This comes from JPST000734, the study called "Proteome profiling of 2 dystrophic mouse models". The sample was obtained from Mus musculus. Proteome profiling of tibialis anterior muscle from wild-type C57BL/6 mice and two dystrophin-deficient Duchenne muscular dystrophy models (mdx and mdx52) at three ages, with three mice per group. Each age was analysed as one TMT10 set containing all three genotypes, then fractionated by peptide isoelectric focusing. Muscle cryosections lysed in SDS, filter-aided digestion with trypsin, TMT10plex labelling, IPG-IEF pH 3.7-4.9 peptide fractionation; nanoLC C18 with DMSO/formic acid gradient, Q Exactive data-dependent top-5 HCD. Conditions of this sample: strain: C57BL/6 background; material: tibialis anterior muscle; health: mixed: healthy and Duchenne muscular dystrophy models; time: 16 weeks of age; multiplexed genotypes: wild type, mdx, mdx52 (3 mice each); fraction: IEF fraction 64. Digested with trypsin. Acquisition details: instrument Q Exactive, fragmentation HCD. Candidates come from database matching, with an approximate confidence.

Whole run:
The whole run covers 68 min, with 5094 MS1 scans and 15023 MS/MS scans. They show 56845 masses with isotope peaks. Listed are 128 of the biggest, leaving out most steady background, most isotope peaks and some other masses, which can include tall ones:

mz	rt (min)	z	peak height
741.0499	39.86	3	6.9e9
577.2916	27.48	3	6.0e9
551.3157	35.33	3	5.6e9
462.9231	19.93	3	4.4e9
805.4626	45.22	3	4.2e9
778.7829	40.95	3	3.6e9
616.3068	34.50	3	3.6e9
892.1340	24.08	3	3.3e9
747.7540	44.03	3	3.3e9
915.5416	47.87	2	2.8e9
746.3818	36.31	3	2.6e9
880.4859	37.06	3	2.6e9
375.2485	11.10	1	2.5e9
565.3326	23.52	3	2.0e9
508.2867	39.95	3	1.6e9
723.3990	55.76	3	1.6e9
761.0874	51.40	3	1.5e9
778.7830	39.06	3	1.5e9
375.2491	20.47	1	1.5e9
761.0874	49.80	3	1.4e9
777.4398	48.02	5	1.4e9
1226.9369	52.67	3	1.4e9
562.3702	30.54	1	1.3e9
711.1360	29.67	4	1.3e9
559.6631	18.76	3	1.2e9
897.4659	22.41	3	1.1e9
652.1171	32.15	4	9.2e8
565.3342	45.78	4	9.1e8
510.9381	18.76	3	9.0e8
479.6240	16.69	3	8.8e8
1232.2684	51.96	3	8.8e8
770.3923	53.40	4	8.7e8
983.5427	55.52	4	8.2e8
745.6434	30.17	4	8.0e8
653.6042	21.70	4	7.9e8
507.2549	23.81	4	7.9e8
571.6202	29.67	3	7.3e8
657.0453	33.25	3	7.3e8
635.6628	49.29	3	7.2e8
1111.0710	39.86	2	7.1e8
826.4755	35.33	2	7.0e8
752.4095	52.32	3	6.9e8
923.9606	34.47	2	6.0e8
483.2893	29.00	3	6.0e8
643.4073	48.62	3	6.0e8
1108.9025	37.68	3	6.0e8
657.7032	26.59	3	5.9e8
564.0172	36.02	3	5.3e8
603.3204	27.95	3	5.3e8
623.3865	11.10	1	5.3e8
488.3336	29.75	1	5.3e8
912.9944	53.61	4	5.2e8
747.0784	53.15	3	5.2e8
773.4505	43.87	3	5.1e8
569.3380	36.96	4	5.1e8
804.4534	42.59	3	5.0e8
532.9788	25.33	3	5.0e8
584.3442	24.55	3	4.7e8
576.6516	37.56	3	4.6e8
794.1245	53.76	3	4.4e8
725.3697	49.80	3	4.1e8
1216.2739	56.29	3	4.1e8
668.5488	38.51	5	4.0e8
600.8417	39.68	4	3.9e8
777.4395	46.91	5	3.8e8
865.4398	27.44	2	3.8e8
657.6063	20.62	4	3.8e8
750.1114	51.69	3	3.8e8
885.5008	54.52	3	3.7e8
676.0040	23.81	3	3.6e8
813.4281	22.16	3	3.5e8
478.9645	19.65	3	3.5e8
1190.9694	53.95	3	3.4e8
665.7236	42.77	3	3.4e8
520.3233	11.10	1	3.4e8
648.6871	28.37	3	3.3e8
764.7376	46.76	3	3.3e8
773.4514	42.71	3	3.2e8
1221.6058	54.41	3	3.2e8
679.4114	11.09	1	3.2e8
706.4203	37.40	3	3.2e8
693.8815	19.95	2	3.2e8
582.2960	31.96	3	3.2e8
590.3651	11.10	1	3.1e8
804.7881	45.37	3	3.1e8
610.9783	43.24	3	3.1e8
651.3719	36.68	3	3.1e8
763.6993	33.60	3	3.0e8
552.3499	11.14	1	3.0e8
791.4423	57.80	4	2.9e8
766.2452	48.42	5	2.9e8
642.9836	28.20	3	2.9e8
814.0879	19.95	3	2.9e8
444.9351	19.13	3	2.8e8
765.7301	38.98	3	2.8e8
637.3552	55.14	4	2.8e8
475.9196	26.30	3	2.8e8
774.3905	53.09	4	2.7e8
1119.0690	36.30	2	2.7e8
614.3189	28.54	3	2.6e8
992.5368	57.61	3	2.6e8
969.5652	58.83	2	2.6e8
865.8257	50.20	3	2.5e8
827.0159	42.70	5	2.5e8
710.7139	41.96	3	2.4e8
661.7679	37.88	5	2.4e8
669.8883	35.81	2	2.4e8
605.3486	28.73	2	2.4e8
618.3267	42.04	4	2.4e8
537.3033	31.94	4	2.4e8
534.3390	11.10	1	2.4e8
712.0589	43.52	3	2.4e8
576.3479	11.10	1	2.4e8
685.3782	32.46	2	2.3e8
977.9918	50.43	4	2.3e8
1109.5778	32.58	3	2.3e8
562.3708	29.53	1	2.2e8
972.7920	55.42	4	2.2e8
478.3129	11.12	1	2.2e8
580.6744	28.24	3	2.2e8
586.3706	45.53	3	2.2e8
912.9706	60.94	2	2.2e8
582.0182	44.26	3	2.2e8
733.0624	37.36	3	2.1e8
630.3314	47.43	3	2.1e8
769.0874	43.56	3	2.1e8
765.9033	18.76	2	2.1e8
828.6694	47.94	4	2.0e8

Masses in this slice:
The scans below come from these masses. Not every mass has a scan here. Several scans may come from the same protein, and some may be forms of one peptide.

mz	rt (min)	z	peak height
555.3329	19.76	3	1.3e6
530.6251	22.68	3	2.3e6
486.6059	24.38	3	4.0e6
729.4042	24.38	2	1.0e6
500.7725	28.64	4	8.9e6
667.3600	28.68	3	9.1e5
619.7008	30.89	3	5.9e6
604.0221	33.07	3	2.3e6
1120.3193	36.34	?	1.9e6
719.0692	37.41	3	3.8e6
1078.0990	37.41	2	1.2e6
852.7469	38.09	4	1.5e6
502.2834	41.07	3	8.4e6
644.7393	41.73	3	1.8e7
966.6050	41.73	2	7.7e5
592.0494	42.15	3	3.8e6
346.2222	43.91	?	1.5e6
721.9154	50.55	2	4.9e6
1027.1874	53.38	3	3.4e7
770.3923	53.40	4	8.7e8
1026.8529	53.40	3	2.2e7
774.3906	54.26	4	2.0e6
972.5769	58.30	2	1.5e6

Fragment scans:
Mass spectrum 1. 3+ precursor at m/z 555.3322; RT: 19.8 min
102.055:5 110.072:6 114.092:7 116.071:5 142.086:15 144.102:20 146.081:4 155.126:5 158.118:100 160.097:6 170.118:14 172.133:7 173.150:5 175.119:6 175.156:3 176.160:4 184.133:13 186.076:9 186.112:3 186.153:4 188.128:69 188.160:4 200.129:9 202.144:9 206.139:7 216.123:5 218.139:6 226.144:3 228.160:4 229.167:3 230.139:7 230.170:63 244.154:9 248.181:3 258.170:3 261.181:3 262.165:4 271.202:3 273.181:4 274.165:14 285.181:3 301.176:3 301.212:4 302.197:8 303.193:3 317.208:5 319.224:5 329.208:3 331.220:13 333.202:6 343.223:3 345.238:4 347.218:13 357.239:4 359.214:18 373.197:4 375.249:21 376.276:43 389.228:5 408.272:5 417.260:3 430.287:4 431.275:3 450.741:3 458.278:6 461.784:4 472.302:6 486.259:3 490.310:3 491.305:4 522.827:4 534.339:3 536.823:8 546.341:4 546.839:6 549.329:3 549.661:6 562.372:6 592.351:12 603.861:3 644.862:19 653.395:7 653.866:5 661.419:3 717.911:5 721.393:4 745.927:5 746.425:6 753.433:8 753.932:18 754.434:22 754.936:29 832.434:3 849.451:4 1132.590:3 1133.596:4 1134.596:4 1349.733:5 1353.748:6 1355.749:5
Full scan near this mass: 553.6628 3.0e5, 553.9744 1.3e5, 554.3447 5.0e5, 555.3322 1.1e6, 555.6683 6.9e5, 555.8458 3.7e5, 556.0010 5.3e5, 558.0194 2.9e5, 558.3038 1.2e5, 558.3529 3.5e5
Peak labels: whole tag (230.170), y1 (376.276), b7^2 (644.862), b1 (359.214), a1 (331.220), y3 (592.351), b5^2 (536.823), y7^2 (653.395), b4^2 (472.302), b2 (458.278), precursor-NH3^3 (549.661), b3^2 (408.272), imm. E (102.055), y2 (491.305), a2 (430.287), y4 (721.393), y5 (849.451), y6^2 (603.861), y5-NH3 (832.434), precursor-H2O^3 (549.329)
Candidate sequences:
#1 [+229.1629]-EVK[+229.1629]QETDK[+229.1629] (prob. 99%)
From: Titin (Ttn, A2ASS6)

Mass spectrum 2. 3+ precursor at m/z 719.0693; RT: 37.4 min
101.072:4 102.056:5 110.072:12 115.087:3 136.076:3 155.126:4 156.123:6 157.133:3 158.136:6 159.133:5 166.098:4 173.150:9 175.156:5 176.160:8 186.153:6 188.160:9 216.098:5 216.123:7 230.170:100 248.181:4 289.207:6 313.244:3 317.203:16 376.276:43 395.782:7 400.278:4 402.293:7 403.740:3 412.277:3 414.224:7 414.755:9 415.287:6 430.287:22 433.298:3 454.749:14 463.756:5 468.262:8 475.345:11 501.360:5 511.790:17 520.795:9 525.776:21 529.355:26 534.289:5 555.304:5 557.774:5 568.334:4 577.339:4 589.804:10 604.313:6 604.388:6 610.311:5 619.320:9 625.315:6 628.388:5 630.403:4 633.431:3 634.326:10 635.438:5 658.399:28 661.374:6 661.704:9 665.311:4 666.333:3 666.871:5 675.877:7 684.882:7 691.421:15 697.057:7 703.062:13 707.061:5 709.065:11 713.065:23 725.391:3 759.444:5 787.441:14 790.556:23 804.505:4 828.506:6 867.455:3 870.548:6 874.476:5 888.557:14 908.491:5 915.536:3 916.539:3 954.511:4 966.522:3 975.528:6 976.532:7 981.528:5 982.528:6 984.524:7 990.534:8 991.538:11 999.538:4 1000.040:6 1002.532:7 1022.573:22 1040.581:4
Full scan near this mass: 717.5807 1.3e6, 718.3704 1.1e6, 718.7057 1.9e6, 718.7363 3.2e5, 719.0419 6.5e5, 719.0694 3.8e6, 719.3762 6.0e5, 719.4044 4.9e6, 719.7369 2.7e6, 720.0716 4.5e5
Peak labels: whole tag (230.170), y1 (376.276), b4 (658.399), b3 (529.355), y3 (790.556), precursor-H2O^3 (713.065), y5-H2O (1022.573), b2 (430.287), y5-H2O^2 (511.790), b1 (317.203), b5 (787.441), y5^2 (520.795), y8-H2O^2 (675.877), b7-H2O (984.524), a2 (402.293), y8^2 (684.882), y3^2 (395.782), b7 (1002.532), a1 (289.207), imm. E (102.056), y4-NH3^2 (463.756), b6 (874.476), a5 (759.444), a3 (501.360), a4 (630.403), y5 (1040.581), y6^2 (577.339), y6-H2O^2 (568.334), int. PD[+37.9469]GK[+229.1629] (665.311), imm. Q (101.072), b2-H2O (412.277)
Candidate sequences:
#1 [+229.1629]-SLVEESQLPDGK[+229.1629]K[+229.1629] with a calcium ion in place of two protons (+37.947 Da) (unlocalised) (prob. 90%)
From: Titin (Ttn, A2ASS6)

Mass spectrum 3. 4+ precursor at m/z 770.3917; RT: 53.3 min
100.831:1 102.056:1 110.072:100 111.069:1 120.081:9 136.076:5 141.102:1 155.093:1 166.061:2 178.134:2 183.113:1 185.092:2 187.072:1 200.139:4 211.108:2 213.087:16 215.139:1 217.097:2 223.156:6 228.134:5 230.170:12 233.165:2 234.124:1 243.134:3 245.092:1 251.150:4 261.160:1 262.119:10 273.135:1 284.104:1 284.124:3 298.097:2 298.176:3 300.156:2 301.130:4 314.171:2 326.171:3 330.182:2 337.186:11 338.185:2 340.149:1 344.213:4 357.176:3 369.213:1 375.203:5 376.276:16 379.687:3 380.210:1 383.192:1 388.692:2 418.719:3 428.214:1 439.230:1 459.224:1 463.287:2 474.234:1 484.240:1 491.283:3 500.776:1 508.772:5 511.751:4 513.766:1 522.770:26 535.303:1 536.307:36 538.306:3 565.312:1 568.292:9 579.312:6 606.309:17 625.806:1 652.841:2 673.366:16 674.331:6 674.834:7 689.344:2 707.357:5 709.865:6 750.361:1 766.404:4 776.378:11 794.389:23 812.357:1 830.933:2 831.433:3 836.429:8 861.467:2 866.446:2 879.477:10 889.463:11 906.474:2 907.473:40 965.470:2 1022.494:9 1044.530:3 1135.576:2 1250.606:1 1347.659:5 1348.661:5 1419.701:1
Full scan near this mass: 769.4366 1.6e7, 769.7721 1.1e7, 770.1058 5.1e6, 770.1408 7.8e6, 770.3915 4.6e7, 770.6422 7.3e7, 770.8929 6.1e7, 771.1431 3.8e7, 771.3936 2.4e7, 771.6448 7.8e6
Peak labels: imm. H (110.072), b6 (907.473), y2 (536.307), b7^2 (522.770), b5 (794.389), b3 (606.309), int. PD (213.087), y1 (376.276), y3 (673.366), whole tag (230.170), b5-H2O (776.378), y3^2 (337.186), b6-H2O (889.463), a6 (879.477), int. FN (262.119), y6 (1022.494), y7^2 (568.292), imm. F (120.081), y4 (836.429), y9^2+i (674.834), b8^2 (579.312), y9^2 (674.331), b10^2 (709.865), int. LH-CO (223.156), b4 (707.357), int. NL (228.134), y9+i (1348.661), y9 (1347.659), imm. Y (136.076), int. IFN (375.203), int. LH (251.150), b11^2 (766.404), int. NL-CO (200.139), b1 (344.213), int. YH (301.130), y6^2 (511.751), b2 (491.283), b7 (1044.530), int. LE (243.134), int. PDI (326.171), int. APD (284.124), y4^2 (418.719), int. NLE (357.176), b12^2+i (831.433), b9^2 (652.841), y7 (1135.576), b12^2 (830.933), int. IF-CO (233.165), int. PD-CO (185.092), b4-H2O (689.344), int. LEA (314.171), y5 (965.470), b13^2 (866.446), int. HC[+57.0215] (298.097), int. SLH (338.185), a2 (463.287), int. IGE (300.156), int. IF (261.160), imm. E (102.056), int. NLEA (428.214), int. FN-CO (234.124), int. LE-CO (215.139), y8 (1250.606), y8^2 (625.806), int. YH-CO (273.135), int. GE (187.072), int. PDIG (383.192), b7-H2O^2 (513.766), y5-H2O^2 (474.234), int. TSLH (439.230)
Candidate sequences:
#1 [+229.1629]-NFDTSLHIFNLEAPDIGEYHC[+57.0215]K[+229.1629] (prob. 99%)
From: Titin (Ttn, A2ASS6)

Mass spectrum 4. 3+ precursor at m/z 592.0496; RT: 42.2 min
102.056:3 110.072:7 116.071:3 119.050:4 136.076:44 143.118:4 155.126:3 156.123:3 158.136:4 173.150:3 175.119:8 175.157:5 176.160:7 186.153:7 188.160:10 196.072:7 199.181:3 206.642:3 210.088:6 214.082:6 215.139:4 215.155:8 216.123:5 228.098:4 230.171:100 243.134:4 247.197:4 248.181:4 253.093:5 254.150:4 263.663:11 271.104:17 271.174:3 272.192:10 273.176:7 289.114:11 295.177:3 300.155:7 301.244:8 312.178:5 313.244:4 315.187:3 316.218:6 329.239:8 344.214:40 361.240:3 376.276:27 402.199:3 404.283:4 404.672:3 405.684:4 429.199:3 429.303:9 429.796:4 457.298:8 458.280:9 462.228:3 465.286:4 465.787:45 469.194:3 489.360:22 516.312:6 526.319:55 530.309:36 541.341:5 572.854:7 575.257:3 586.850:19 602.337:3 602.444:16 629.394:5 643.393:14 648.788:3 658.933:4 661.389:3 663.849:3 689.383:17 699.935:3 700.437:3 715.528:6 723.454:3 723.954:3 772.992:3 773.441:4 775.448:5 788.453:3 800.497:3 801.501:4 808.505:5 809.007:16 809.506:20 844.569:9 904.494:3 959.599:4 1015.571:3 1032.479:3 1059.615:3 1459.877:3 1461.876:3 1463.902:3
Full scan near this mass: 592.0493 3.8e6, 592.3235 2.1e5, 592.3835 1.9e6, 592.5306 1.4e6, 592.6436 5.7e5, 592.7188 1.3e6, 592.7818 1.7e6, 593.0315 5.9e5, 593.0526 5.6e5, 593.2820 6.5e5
Peak labels: whole tag (230.171), b4^2 (465.787), b5^2 (530.309), y1 (376.276), y2 (489.360), b6^2 (586.850), y3 (602.444), b7^2 (643.393), b2 (458.280), y5 (844.569), b1 (329.239), a1 (301.244), y4 (715.528), y7^2 (658.933), y6 (959.599), y8^2+i (723.954), b5 (1059.615), y8^2 (723.454), int. EK[+229.1629]D (602.337), b8^2+i (700.437), imm. E (102.056), b8^2 (699.935)
Candidate sequences:
#1 [+229.1629]-VEK[+229.1629]DEIILK[+229.1629] (prob. 99%)
From: Titin (Ttn, A2ASS6)

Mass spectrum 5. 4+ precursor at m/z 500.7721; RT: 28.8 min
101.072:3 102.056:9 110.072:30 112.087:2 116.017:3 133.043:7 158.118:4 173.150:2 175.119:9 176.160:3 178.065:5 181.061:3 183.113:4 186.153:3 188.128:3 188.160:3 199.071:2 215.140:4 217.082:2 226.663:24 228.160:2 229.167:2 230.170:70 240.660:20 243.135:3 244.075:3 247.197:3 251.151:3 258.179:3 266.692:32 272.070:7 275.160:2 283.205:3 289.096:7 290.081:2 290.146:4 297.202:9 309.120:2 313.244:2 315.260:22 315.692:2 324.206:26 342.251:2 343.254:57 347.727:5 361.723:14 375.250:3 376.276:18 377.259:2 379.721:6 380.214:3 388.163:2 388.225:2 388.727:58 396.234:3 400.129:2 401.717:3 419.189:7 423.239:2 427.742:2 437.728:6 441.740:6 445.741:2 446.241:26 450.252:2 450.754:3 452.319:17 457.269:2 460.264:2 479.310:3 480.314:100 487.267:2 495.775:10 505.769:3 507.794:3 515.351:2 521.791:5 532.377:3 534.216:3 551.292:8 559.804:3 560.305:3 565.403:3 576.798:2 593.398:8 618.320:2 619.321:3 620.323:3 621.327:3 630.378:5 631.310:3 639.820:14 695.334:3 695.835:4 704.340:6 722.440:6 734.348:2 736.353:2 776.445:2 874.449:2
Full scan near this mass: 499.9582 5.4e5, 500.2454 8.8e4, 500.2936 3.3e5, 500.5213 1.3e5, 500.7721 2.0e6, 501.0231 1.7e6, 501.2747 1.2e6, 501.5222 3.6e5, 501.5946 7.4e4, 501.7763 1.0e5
Peak labels: b2 (480.314), whole tag (230.170), y4^2 (388.727), b1 (343.254), y2^2 (266.692), imm. H (110.072), y5^2 (446.241), y3^2 (324.206), a1 (315.260), b2^2 (240.660), y1 (376.276), a2 (452.319), b4^2 (361.723), y8^2 (639.820), y6^2 (495.775), b3^2 (297.202), imm. E (102.056), b3 (593.398), y7-NH3^2 (551.292), imm. C(cam) (133.043), int. C[+57.0215]Q (289.096), int. EC[+57.0215]-H2O (272.070), y5-NH3^2 (437.728), y4-H2O^2 (379.721), b4 (722.440), y9^2 (704.340), b5^2 (441.740), y3-NH3 (630.378), int. LE-CO (215.140), y9-H2O^2+i (695.835), imm. Q (101.072), y2 (532.377), int. LE (243.135), y9-H2O^2 (695.334), y2-NH3^2 (258.179), y4-NH3^2 (380.214), b6^2 (505.769), y7^2+i (560.305), y7^2 (559.804), y8-NH3^2 (631.310), int. HL (251.151), a3 (565.403), y3-NH3^2 (315.692), int. EC[+57.0215] (290.081), y2-NH3 (515.351), y6-NH3^2 (487.267), y5-NH3 (874.449), int. C[+57.0215]QV (388.163), y4 (776.445), imm. R-NH3 (112.087)
Candidate sequences:
#1 [+229.1629]-IHLEC[+57.0215]QVDEDRK[+229.1629] (prob. 99%)
From: Titin (Ttn, A2ASS6)

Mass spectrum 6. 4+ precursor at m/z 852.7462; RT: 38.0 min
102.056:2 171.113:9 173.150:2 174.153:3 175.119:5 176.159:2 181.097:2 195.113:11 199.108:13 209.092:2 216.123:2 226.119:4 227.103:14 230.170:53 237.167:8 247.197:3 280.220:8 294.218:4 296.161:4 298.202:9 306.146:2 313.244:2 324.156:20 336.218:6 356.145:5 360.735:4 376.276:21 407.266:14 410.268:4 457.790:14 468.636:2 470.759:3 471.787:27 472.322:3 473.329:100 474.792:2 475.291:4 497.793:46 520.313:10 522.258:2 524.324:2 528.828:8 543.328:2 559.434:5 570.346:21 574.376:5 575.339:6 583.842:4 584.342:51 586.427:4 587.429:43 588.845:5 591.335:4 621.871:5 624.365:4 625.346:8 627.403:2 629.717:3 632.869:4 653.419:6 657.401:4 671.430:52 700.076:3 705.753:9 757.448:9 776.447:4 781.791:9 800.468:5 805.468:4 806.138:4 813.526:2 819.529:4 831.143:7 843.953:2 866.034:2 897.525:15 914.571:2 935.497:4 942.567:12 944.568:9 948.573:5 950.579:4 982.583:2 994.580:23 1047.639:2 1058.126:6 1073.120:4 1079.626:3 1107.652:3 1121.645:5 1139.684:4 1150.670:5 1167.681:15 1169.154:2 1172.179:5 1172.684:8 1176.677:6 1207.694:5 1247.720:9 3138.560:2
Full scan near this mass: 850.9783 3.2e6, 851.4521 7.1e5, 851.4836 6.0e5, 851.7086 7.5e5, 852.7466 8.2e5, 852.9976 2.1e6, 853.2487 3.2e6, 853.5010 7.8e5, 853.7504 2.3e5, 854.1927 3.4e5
Peak labels: y2 (473.329), whole tag (230.170), y4 (671.430), b6^2 (584.342), y7^2 (497.793), b1 (587.429), b4^2 (471.787), y7 (994.580), y1 (376.276), int. PPE (324.156), b6 (1167.681), y6 (897.525), int. PE (227.103), b3^2 (407.266), int. PT (199.108), b4 (942.567), int. PP (195.113), b5^2 (520.313), b15^3 (781.791), int. AV (171.113), b13^3 (705.753), y2^2 (237.167), b15^2+i (1172.684), b13^2 (1058.126), y4-H2O (653.419), b6-H2O^2 (575.339), y4^2 (336.218), y5 (800.468), a1 (559.434), b15^2 (1172.179), int. PEE (356.145), b16^2 (1207.694), y3 (574.376), a6 (1139.684), b7^2 (632.869), int. PTP (296.161), int. PQ (226.119), b1^2 (294.218), int. PPPK[+229.1629]AV (819.529), b16^3 (805.468), b14^2 (1107.652), b11^3 (629.717), imm. E (102.056), a4 (914.571), b3 (813.526), int. PT-H2O (181.097), int. PPEPT (522.258), int. PE-H2O (209.092), int. PPE-H2O (306.146)
Candidate sequences:
#1 [+229.1629]-K[+229.1629]PEEPQPPPK[+229.1629]AVEVEAPPEPTPK[+229.1629] (prob. 99%)
From: Titin (Ttn, A2ASS6)

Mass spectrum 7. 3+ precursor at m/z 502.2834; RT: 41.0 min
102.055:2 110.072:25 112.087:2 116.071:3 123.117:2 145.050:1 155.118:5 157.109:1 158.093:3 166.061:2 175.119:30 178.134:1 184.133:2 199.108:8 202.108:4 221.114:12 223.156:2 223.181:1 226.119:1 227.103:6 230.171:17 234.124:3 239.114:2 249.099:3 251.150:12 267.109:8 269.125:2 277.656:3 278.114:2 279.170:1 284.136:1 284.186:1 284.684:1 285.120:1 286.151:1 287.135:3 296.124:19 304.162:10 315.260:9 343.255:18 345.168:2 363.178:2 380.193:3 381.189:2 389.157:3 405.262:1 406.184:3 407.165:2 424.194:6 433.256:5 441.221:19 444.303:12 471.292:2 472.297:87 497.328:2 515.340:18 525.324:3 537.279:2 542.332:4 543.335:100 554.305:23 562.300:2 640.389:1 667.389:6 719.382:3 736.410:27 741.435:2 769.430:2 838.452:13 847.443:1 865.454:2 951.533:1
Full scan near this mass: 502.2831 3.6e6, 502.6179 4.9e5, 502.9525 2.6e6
Peak labels: b3 (543.335), b2 (472.297), y1 (175.119), y6 (736.410), imm. H (110.072), y4 (554.305), int. PES[-18.0106] (296.124), y3 (441.221), a3 (515.340), b1 (343.255), whole tag (230.171), b6 (838.452), y3^2 (221.114), int. LH (251.150), a2 (444.303), y2 (304.162), a1 (315.260), int. PE-CO (199.108), int. HE (267.109), int. PE (227.103), y5 (667.389), y3-NH3 (424.194), int. S[-18.0106]ILH (433.256), b3-H2O (525.324), int. HE-H2O (249.099), y4^2 (277.656), int. LHE (380.193), y1-NH3 (158.093), y6-NH3 (719.382), y2-NH3 (287.135), imm. E (102.055), int. PES[-18.0106]-H2O (278.114), y7 (865.454), y4-NH3 (537.279), imm. R-NH3 (112.087), int. LH-CO (223.156), b5 (769.430), int. HE-CO (239.114), a5 (741.435), y7-H2O (847.443), b4 (640.389), y1-H2O (157.109), b7 (951.533), y2-H2O (286.151)
Candidate sequences:
#1 [+229.1629]-LEAPES[-18.0106]ILHER (prob. 90%)
From: Titin (Ttn, A2ASS6)

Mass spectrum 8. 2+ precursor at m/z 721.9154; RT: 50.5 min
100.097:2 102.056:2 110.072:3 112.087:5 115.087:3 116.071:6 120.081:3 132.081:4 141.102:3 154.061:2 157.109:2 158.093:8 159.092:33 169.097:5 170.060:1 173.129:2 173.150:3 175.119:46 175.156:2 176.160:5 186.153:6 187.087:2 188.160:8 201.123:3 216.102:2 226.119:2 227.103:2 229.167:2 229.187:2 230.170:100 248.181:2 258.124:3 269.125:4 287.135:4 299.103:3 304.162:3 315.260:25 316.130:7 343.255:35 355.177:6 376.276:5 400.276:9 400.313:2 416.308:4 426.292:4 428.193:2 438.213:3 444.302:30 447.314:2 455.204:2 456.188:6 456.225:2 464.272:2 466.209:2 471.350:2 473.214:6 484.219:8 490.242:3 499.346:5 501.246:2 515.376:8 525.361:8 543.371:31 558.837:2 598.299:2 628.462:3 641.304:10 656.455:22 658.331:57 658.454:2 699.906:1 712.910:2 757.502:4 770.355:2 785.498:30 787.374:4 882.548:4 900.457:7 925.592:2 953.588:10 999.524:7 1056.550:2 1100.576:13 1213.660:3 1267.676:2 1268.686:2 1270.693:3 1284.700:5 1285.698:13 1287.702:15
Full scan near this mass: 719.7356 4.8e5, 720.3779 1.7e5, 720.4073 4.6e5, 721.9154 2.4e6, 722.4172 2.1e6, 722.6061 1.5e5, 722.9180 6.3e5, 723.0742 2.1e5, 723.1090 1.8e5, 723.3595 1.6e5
Peak labels: whole tag (230.170), y5 (658.331), y1 (175.119), b1 (343.255), imm. W (159.092), b3 (543.371), b2 (444.302), b5 (785.498), a1 (315.260), b4 (656.455), y9 (1100.576), y5-NH3 (641.304), b7 (953.588), a3 (515.376), int. EPAW (484.219), y1-NH3 (158.093), b3-H2O (525.361), y7 (900.457), int. WE (316.130), y8 (999.524), int. PAW (355.177), y3-NH3 (473.214), int. PA (169.097), imm. R-NH3 (112.087), b2-H2O (426.292), a2 (416.308), a5 (757.502), y2-NH3 (287.135), b6 (882.548), y6 (787.374), y2 (304.162), y3 (490.242), a4 (628.462), int. AW (258.124), int. PA-CO (141.102), int. TV (201.123), y1-H2O (157.109), int. TV-CO (173.129), precursor-H2O^2 (712.910), a7 (925.592), int. EP (227.103), imm. E (102.056), y6-NH3 (770.355)
Candidate sequences:
#1 [+229.1629]-LTVIEPAWER (prob. 99%)
From: Titin (Ttn, A2ASS6)

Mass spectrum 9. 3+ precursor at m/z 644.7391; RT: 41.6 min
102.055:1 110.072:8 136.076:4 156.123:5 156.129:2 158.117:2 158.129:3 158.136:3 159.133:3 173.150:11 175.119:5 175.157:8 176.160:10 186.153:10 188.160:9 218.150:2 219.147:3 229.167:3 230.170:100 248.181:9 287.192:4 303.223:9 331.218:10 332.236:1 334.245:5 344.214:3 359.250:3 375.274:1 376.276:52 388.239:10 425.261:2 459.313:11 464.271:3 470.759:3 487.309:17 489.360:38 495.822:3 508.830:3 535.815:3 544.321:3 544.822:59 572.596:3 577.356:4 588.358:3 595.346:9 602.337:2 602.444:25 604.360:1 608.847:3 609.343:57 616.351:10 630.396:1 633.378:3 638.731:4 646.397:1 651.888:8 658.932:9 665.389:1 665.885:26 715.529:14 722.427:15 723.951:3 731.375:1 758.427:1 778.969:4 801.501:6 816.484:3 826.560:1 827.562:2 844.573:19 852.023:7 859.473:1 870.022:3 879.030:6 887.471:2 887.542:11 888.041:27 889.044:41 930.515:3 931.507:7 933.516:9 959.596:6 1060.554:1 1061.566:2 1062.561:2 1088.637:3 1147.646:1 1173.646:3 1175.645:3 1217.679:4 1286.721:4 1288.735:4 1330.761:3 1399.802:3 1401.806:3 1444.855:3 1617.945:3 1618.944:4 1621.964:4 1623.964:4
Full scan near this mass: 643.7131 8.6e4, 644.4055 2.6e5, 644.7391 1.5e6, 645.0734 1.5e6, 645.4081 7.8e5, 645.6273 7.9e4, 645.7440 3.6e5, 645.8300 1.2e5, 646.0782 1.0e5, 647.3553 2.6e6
Against scan 4, the neutral mass is about 158.07 Da heavier. Shared peaks include that scan's y1, y2, y3, y4, y5, y6 and y7^2. Moved by the same mass, divided by the ion's charge: scan 4's b1 to 487.309 (b3 here), b2 to 616.351 (b4 here), b4^2 to 544.822 (b6^2 here), b5 to 1217.679 (b7 here), b5^2 to 609.343 (b7^2 here).
Peak labels: whole tag (230.170), b6^2 (544.822), b7^2 (609.343), y1 (376.276), y2 (489.360), b8^2 (665.885), y3 (602.444), y5 (844.573), b3 (487.309), b9^2 (722.427), y4 (715.529), a3 (459.313), b2 (388.239), b4 (616.351), b1 (331.218), a1 (303.223), y7^2 (658.932), y10^2 (801.501), y6 (959.596), precursor-H2O^3 (638.731), b10^2 (778.969), b7 (1217.679), b8 (1330.761), b6 (1088.637), a4 (588.358), y1-NH3 (359.250), b6-H2O^2 (535.815), int. EK[+229.1629]D (602.337), y5-H2O (826.560), imm. E (102.055), int. EK[+229.1629]DE (731.375)
Candidate sequences:
#1 [+229.1629]-TGVEK[+229.1629]DEIILK[+229.1629] (prob. 99%)
From: Titin (Ttn, A2ASS6)

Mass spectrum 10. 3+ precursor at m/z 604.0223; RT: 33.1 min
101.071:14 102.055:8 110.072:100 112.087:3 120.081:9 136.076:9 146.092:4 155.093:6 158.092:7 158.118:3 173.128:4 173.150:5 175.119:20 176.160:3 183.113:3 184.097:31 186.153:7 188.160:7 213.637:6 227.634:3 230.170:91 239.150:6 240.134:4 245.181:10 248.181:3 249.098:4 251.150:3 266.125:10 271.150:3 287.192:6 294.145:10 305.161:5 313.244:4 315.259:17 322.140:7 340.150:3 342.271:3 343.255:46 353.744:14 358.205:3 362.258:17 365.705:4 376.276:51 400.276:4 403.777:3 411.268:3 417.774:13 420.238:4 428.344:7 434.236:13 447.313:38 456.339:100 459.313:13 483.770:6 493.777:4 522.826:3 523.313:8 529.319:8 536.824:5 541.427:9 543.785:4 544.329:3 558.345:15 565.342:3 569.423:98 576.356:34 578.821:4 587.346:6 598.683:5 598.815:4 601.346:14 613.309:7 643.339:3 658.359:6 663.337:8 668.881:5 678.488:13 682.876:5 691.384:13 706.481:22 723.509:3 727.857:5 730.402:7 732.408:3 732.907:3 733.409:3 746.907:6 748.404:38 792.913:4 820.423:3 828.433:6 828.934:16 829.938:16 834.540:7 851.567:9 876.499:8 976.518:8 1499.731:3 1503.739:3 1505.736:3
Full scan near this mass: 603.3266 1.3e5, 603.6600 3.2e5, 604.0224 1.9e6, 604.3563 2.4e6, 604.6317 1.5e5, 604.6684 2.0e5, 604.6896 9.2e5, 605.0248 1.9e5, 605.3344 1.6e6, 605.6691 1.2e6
Peak labels: b2 (456.339), imm. H (110.072), b3 (569.423), whole tag (230.170), y1 (376.276), b1 (343.255), y2 (447.313), y5 (748.404), y3 (576.356), b4 (706.481), a1 (315.259), y3-H2O (558.345), b4^2 (353.744), imm. Q (101.071), a4 (678.488), b5^2 (417.774), y4 (691.384), int. HQ (266.125), a3 (541.427), b6-NH3^2 (523.313), y6 (976.518), imm. E (102.055), a2 (428.344), b5 (834.540), y7-H2O^2 (543.785), int. IH (251.150), b6-H2O^2 (522.826)
Candidate sequences:
#1 [+229.1629]-ILIHQK[+100.0160]GDEAK[+229.1629] (prob. 90%)
From: Titin (Ttn, A2ASS6)

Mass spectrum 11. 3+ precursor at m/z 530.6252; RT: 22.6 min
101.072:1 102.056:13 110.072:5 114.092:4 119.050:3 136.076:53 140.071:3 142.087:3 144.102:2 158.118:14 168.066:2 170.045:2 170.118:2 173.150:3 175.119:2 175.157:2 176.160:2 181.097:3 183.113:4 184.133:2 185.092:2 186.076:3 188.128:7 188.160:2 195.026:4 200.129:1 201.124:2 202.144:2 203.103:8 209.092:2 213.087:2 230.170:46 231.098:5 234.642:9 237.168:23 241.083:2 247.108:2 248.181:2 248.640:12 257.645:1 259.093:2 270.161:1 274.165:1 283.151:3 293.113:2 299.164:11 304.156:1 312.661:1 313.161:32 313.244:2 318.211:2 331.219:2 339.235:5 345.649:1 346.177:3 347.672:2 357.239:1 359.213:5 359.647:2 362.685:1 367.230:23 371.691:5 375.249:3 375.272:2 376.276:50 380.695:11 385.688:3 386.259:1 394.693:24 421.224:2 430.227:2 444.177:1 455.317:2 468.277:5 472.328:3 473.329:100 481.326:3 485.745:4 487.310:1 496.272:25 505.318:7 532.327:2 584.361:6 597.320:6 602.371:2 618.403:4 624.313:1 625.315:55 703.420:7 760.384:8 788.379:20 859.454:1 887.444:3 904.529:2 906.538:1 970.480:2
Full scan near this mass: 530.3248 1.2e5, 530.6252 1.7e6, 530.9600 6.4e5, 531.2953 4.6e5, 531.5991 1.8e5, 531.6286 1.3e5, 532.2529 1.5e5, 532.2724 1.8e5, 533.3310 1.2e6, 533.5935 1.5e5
Peak labels: y2 (473.329), b3 (625.315), imm. Y (136.076), y1 (376.276), whole tag (230.170), b3^2 (313.161), b2 (496.272), b4^2 (394.693), b1 (367.230), y2^2 (237.168), b4 (788.379), imm. E (102.056), b2^2 (248.640), a4 (760.384), int. TE-CO (203.103), y4 (703.420), a3 (597.320), y3-H2O (584.361), imm. H (110.072), int. TE (231.098), a1 (339.235), a2 (468.277), b6-H2O^2 (485.745), int. VT-H2O (183.113), b4-H2O^2 (385.688), b5 (887.444), int. TE-H2O (213.087), y2-H2O (455.317), int. EE-H2O (241.083), y3 (602.371), int. VT (201.124), b6-H2O (970.480), int. EE (259.093), int. EY (293.113), a5 (859.454), b3-H2O^2 (304.156)
Candidate sequences:
#1 [+229.1629]-HEEYVTEPK[+229.1629] (prob. 99%)
From: Titin (Ttn, A2ASS6)

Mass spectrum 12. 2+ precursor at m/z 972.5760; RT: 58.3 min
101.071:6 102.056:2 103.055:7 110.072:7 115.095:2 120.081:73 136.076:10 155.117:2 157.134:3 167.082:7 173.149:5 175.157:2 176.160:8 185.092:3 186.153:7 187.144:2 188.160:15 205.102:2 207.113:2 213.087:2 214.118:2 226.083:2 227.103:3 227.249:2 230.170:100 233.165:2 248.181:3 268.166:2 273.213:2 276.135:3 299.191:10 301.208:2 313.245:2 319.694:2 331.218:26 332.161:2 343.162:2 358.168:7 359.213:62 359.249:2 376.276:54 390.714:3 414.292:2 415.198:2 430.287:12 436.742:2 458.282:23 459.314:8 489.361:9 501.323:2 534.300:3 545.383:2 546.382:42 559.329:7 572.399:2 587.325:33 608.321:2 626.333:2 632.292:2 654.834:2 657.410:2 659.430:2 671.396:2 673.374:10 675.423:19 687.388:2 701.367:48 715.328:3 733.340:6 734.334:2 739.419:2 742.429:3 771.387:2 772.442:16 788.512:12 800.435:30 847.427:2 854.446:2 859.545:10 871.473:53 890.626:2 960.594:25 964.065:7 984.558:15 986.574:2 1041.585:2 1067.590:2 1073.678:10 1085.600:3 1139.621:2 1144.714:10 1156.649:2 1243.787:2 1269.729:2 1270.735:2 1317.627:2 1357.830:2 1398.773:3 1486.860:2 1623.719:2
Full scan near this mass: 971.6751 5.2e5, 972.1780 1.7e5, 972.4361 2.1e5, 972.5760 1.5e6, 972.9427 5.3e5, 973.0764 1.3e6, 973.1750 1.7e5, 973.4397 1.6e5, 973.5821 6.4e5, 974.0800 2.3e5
Peak labels: whole tag (230.170), b1 (359.213), y1 (376.276), b6 (871.473), b4 (701.367), y3 (546.382), b3 (587.325), b5 (800.435), a1 (331.218), y7 (960.594), b2 (458.282), y4 (675.423), a5 (772.442), b7 (984.558), y5 (788.512), a2 (430.287), y8 (1073.678), y9 (1144.714), a4 (673.374), y6 (859.545), y2 (489.361), precursor-NH3^2 (964.065), a3 (559.329), b8 (1085.600), b11 (1398.773), b10+i (1270.735), b9 (1156.649), b9-NH3 (1139.621), y10 (1243.787), int. VEN (343.162), b8-H2O (1067.590), y11 (1357.830), y4-H2O (657.410), y12 (1486.860), b10 (1269.729), b6-NH3 (854.446), int. NV (214.118), imm. E (102.056), y1-NH3 (359.249)
Candidate sequences:
#1 [+229.1629]-EVENVAITALEGLK[+229.1629] (prob. 99%)
From: Creatine kinase S-type, mitochondrial (Ckmt2, Q6P8J7)

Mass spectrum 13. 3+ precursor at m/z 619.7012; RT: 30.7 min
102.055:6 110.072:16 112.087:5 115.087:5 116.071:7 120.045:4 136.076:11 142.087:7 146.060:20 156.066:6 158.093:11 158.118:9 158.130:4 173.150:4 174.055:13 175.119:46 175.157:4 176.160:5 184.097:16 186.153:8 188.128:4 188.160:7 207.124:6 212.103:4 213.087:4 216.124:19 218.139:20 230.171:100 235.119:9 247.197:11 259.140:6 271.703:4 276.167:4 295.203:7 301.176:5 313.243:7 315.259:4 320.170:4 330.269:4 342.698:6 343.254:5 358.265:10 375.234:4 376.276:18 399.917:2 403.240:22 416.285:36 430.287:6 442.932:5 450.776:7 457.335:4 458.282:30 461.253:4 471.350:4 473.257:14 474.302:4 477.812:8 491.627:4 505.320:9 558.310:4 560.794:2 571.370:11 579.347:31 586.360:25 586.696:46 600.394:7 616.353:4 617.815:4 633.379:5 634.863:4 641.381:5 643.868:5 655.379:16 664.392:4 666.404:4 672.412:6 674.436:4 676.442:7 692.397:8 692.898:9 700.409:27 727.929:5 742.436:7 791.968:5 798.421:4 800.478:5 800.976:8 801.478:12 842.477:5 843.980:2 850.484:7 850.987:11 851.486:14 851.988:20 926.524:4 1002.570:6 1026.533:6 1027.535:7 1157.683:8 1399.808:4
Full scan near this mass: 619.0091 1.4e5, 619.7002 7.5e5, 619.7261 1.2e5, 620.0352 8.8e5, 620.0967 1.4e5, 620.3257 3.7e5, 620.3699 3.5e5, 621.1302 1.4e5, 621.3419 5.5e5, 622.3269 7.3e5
Peak labels: whole tag (230.171), y1 (175.119), y5^2 (416.285), y8^2 (579.347), b1 (458.282), b3 (700.409), y1-NH3 (158.093), b2 (571.370), b7^2+i (692.898), b7^2 (692.397), y8 (1157.683), b6+i (1027.535), b6 (1026.533), a3 (672.412), imm. E (102.055), a1 (430.287), y2-NH3 (259.140), imm. R-NH3 (112.087), y9^2 (643.868), y4 (474.302), y2 (276.167), y10 (1399.808), y9-H2O^2 (634.863), y3 (375.234)
Candidate sequences:
#1 [+229.1629]-K[+100.0160]LEPNDK[+229.1629]VVTR (prob. 90%)
From: Titin (Ttn, A2ASS6)

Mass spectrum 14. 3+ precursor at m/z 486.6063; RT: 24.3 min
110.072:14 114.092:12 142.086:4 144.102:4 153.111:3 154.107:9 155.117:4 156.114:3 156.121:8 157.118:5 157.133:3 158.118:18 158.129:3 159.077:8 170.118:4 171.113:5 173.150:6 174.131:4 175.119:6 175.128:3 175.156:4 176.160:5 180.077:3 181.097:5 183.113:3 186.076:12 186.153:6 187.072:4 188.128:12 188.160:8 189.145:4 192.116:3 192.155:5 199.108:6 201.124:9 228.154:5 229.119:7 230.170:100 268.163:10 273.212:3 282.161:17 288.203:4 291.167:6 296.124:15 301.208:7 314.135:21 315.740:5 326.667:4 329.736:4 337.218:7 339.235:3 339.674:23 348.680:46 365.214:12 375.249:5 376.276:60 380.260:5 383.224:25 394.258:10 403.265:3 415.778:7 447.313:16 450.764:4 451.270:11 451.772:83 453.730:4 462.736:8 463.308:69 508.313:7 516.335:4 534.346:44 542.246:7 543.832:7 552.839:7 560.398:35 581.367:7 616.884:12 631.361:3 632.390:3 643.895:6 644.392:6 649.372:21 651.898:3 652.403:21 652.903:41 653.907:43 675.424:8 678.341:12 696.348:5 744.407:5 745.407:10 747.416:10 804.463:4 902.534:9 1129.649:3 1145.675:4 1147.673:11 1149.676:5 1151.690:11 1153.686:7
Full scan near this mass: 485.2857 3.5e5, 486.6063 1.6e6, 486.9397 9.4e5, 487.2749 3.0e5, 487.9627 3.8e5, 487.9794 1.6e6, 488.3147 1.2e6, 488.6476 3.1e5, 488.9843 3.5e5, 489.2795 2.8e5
Peak labels: whole tag (230.170), y2 (463.308), y1 (376.276), b4^2 (348.680), y3 (534.346), b1 (383.224), b4-H2O^2 (339.674), y4 (649.372), int. PTD (314.135), b3-H2O^2 (282.161), int. PTD-H2O (296.124), imm. H (110.072), b4-H2O (678.341), b6^2 (462.736), int. PTDLD (542.246), b3^2 (291.167), b4 (696.348), y3-H2O (516.335), b6-H2O^2 (453.730), y4-H2O (631.361), b1^2 (192.116)
Candidate sequences:
#1 [+229.1629]-H[+15.9949]PTDLDASK[+229.1629] (prob. 90%)
From: Creatine kinase S-type, mitochondrial (Ckmt2, Q6P8J7)

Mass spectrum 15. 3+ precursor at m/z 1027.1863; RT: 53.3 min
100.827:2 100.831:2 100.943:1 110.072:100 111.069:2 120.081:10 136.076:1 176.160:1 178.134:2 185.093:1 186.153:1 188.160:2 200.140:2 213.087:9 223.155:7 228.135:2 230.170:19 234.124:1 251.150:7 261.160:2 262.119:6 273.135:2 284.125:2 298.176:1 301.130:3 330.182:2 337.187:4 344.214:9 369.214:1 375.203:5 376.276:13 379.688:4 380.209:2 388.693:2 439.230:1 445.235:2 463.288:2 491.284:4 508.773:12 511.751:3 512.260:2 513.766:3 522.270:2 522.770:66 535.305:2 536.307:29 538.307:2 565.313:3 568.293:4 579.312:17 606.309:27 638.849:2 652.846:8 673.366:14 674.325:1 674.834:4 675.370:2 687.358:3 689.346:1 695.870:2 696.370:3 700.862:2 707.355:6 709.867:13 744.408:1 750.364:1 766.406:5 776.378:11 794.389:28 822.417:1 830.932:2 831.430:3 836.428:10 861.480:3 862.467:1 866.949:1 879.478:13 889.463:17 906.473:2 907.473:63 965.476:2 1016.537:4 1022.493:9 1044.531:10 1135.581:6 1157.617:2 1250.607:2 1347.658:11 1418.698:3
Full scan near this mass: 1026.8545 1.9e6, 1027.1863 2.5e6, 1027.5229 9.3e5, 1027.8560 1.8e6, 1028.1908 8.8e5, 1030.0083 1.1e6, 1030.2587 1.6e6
Peak labels: imm. H (110.072), b7^2 (522.770), b6 (907.473), y2 (536.307), b5 (794.389), b3 (606.309), whole tag (230.170), b8^2 (579.312), b6-H2O (889.463), y3 (673.366), y1 (376.276), b10^2 (709.867), a6 (879.478), b5-H2O (776.378), y9 (1347.658), b7 (1044.531), imm. F (120.081), y4 (836.428), y6 (1022.493), int. PD (213.087), b1 (344.214), b9^2 (652.846), int. LH-CO (223.155), int. LH (251.150), b4 (707.355), int. FN (262.119), y7 (1135.581), b11^2 (766.406), int. IFN (375.203), b2 (491.284), y3^2 (337.187), a7 (1016.537), y7^2 (568.293), y10 (1418.698), b7-H2O^2 (513.766), b12^2+i (831.430), int. YH (301.130), y6^2 (511.751), b12^2 (830.932), int. NL (228.135), int. HIFN (512.260), b8 (1157.617), int. APD (284.125), y5 (965.476), int. NL-CO (200.140), y8 (1250.607), a2 (463.288), int. IF (261.160), int. YH-CO (273.135), b10-H2O^2 (700.862), imm. Y (136.076), int. PD-CO (185.093), b4-H2O (689.346), b12-NH3^2 (822.417), int. TSLH (439.230), int. FN-CO (234.124)
Candidate sequences:
#1 [+229.1629]-NFDTSLHIFNLEAPDIGEYHC[+57.0215]K[+229.1629] isolated at M+1 (prob. 99%)
From: Titin (Ttn, A2ASS6)

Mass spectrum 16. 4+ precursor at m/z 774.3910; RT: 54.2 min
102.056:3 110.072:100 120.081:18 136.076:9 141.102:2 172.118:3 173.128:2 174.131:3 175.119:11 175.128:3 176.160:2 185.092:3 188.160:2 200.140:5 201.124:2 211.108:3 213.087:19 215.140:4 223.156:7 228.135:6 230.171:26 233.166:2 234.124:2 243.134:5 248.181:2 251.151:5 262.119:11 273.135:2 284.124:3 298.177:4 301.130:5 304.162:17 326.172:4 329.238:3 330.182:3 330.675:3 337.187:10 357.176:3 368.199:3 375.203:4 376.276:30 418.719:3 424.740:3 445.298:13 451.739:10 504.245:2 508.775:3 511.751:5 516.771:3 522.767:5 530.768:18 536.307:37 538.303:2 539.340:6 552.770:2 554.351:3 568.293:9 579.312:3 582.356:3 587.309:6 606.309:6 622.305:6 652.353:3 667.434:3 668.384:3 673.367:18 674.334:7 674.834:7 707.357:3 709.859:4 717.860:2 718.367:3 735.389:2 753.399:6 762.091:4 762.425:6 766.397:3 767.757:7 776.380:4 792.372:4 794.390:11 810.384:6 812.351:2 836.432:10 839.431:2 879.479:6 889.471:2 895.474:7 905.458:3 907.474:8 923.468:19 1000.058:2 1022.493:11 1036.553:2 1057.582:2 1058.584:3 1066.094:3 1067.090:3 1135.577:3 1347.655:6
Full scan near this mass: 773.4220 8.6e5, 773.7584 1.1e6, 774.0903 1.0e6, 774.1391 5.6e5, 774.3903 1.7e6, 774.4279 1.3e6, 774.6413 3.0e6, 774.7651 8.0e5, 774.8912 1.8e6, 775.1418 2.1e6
Peak labels: no assignments
Candidate sequences: no peptide assigned

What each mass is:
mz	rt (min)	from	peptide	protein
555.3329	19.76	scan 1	[+229.1629]-EVK[+229.1629]QETDK[+229.1629]	Ttn
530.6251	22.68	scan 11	[+229.1629]-HEEYVTEPK[+229.1629]	Ttn
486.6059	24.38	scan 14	[+229.1629]-H[+15.9949]PTDLDASK[+229.1629]	Ckmt2
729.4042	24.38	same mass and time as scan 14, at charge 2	[+229.1629]-H[+15.9949]PTDLDASK[+229.1629]	Ckmt2
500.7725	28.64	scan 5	[+229.1629]-IHLEC[+57.0215]QVDEDRK[+229.1629]	Ttn
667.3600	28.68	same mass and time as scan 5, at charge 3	[+229.1629]-IHLEC[+57.0215]QVDEDRK[+229.1629]	Ttn
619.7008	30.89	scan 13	[+229.1629]-K[+100.0160]LEPNDK[+229.1629]VVTR	Ttn
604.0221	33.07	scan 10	[+229.1629]-ILIHQK[+100.0160]GDEAK[+229.1629]	Ttn
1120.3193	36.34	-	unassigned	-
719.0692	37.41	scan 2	[+229.1629]-SLVEESQLPDGK[+229.1629]K[+229.1629] with a calcium ion in place of two protons (+37.947 Da) (unlocalised)	Ttn
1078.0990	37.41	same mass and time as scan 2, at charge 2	[+229.1629]-SLVEESQLPDGK[+229.1629]K[+229.1629] and a calcium ion in place of two protons (+37.947 Da), position not fixed by the fragments	Ttn
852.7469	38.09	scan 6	[+229.1629]-K[+229.1629]PEEPQPPPK[+229.1629]AVEVEAPPEPTPK[+229.1629]	Ttn
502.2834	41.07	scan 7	[+229.1629]-LEAPES[-18.0106]ILHER	Ttn
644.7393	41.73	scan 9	[+229.1629]-TGVEK[+229.1629]DEIILK[+229.1629]	Ttn
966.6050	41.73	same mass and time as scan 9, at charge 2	[+229.1629]-TGVEK[+229.1629]DEIILK[+229.1629]	Ttn
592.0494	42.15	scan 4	[+229.1629]-VEK[+229.1629]DEIILK[+229.1629]	Ttn
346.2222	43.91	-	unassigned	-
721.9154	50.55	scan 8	[+229.1629]-LTVIEPAWER	Ttn
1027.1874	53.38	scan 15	[+229.1629]-NFDTSLHIFNLEAPDIGEYHC[+57.0215]K[+229.1629] isolated at M+1	Ttn
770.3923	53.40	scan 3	[+229.1629]-NFDTSLHIFNLEAPDIGEYHC[+57.0215]K[+229.1629]	Ttn
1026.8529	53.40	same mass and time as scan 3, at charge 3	[+229.1629]-NFDTSLHIFNLEAPDIGEYHC[+57.0215]K[+229.1629]	Ttn
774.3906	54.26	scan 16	unassigned	-
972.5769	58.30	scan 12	[+229.1629]-EVENVAITALEGLK[+229.1629]	Ckmt2

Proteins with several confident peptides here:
- Scans 1, 2, 3, 4, 5, 6, 7, 8, 9, 10, 11, 13 and 15: 12 peptides of Titin (Ttn, A2ASS6). These scans cover residues 414-421, 1805-1817, 3439-3449, 4549-4560, 7398-7419, 9389-9399, 9628-9637, 10656-10664, 12765-12787, 13462-13472 and 14023-14033 of its 35213 residues.
- Scans 12 and 14: 2 peptides of Creatine kinase S-type, mitochondrial (Ckmt2, Q6P8J7). These scans cover residues 141-149 and 187-200 of its 419 residues.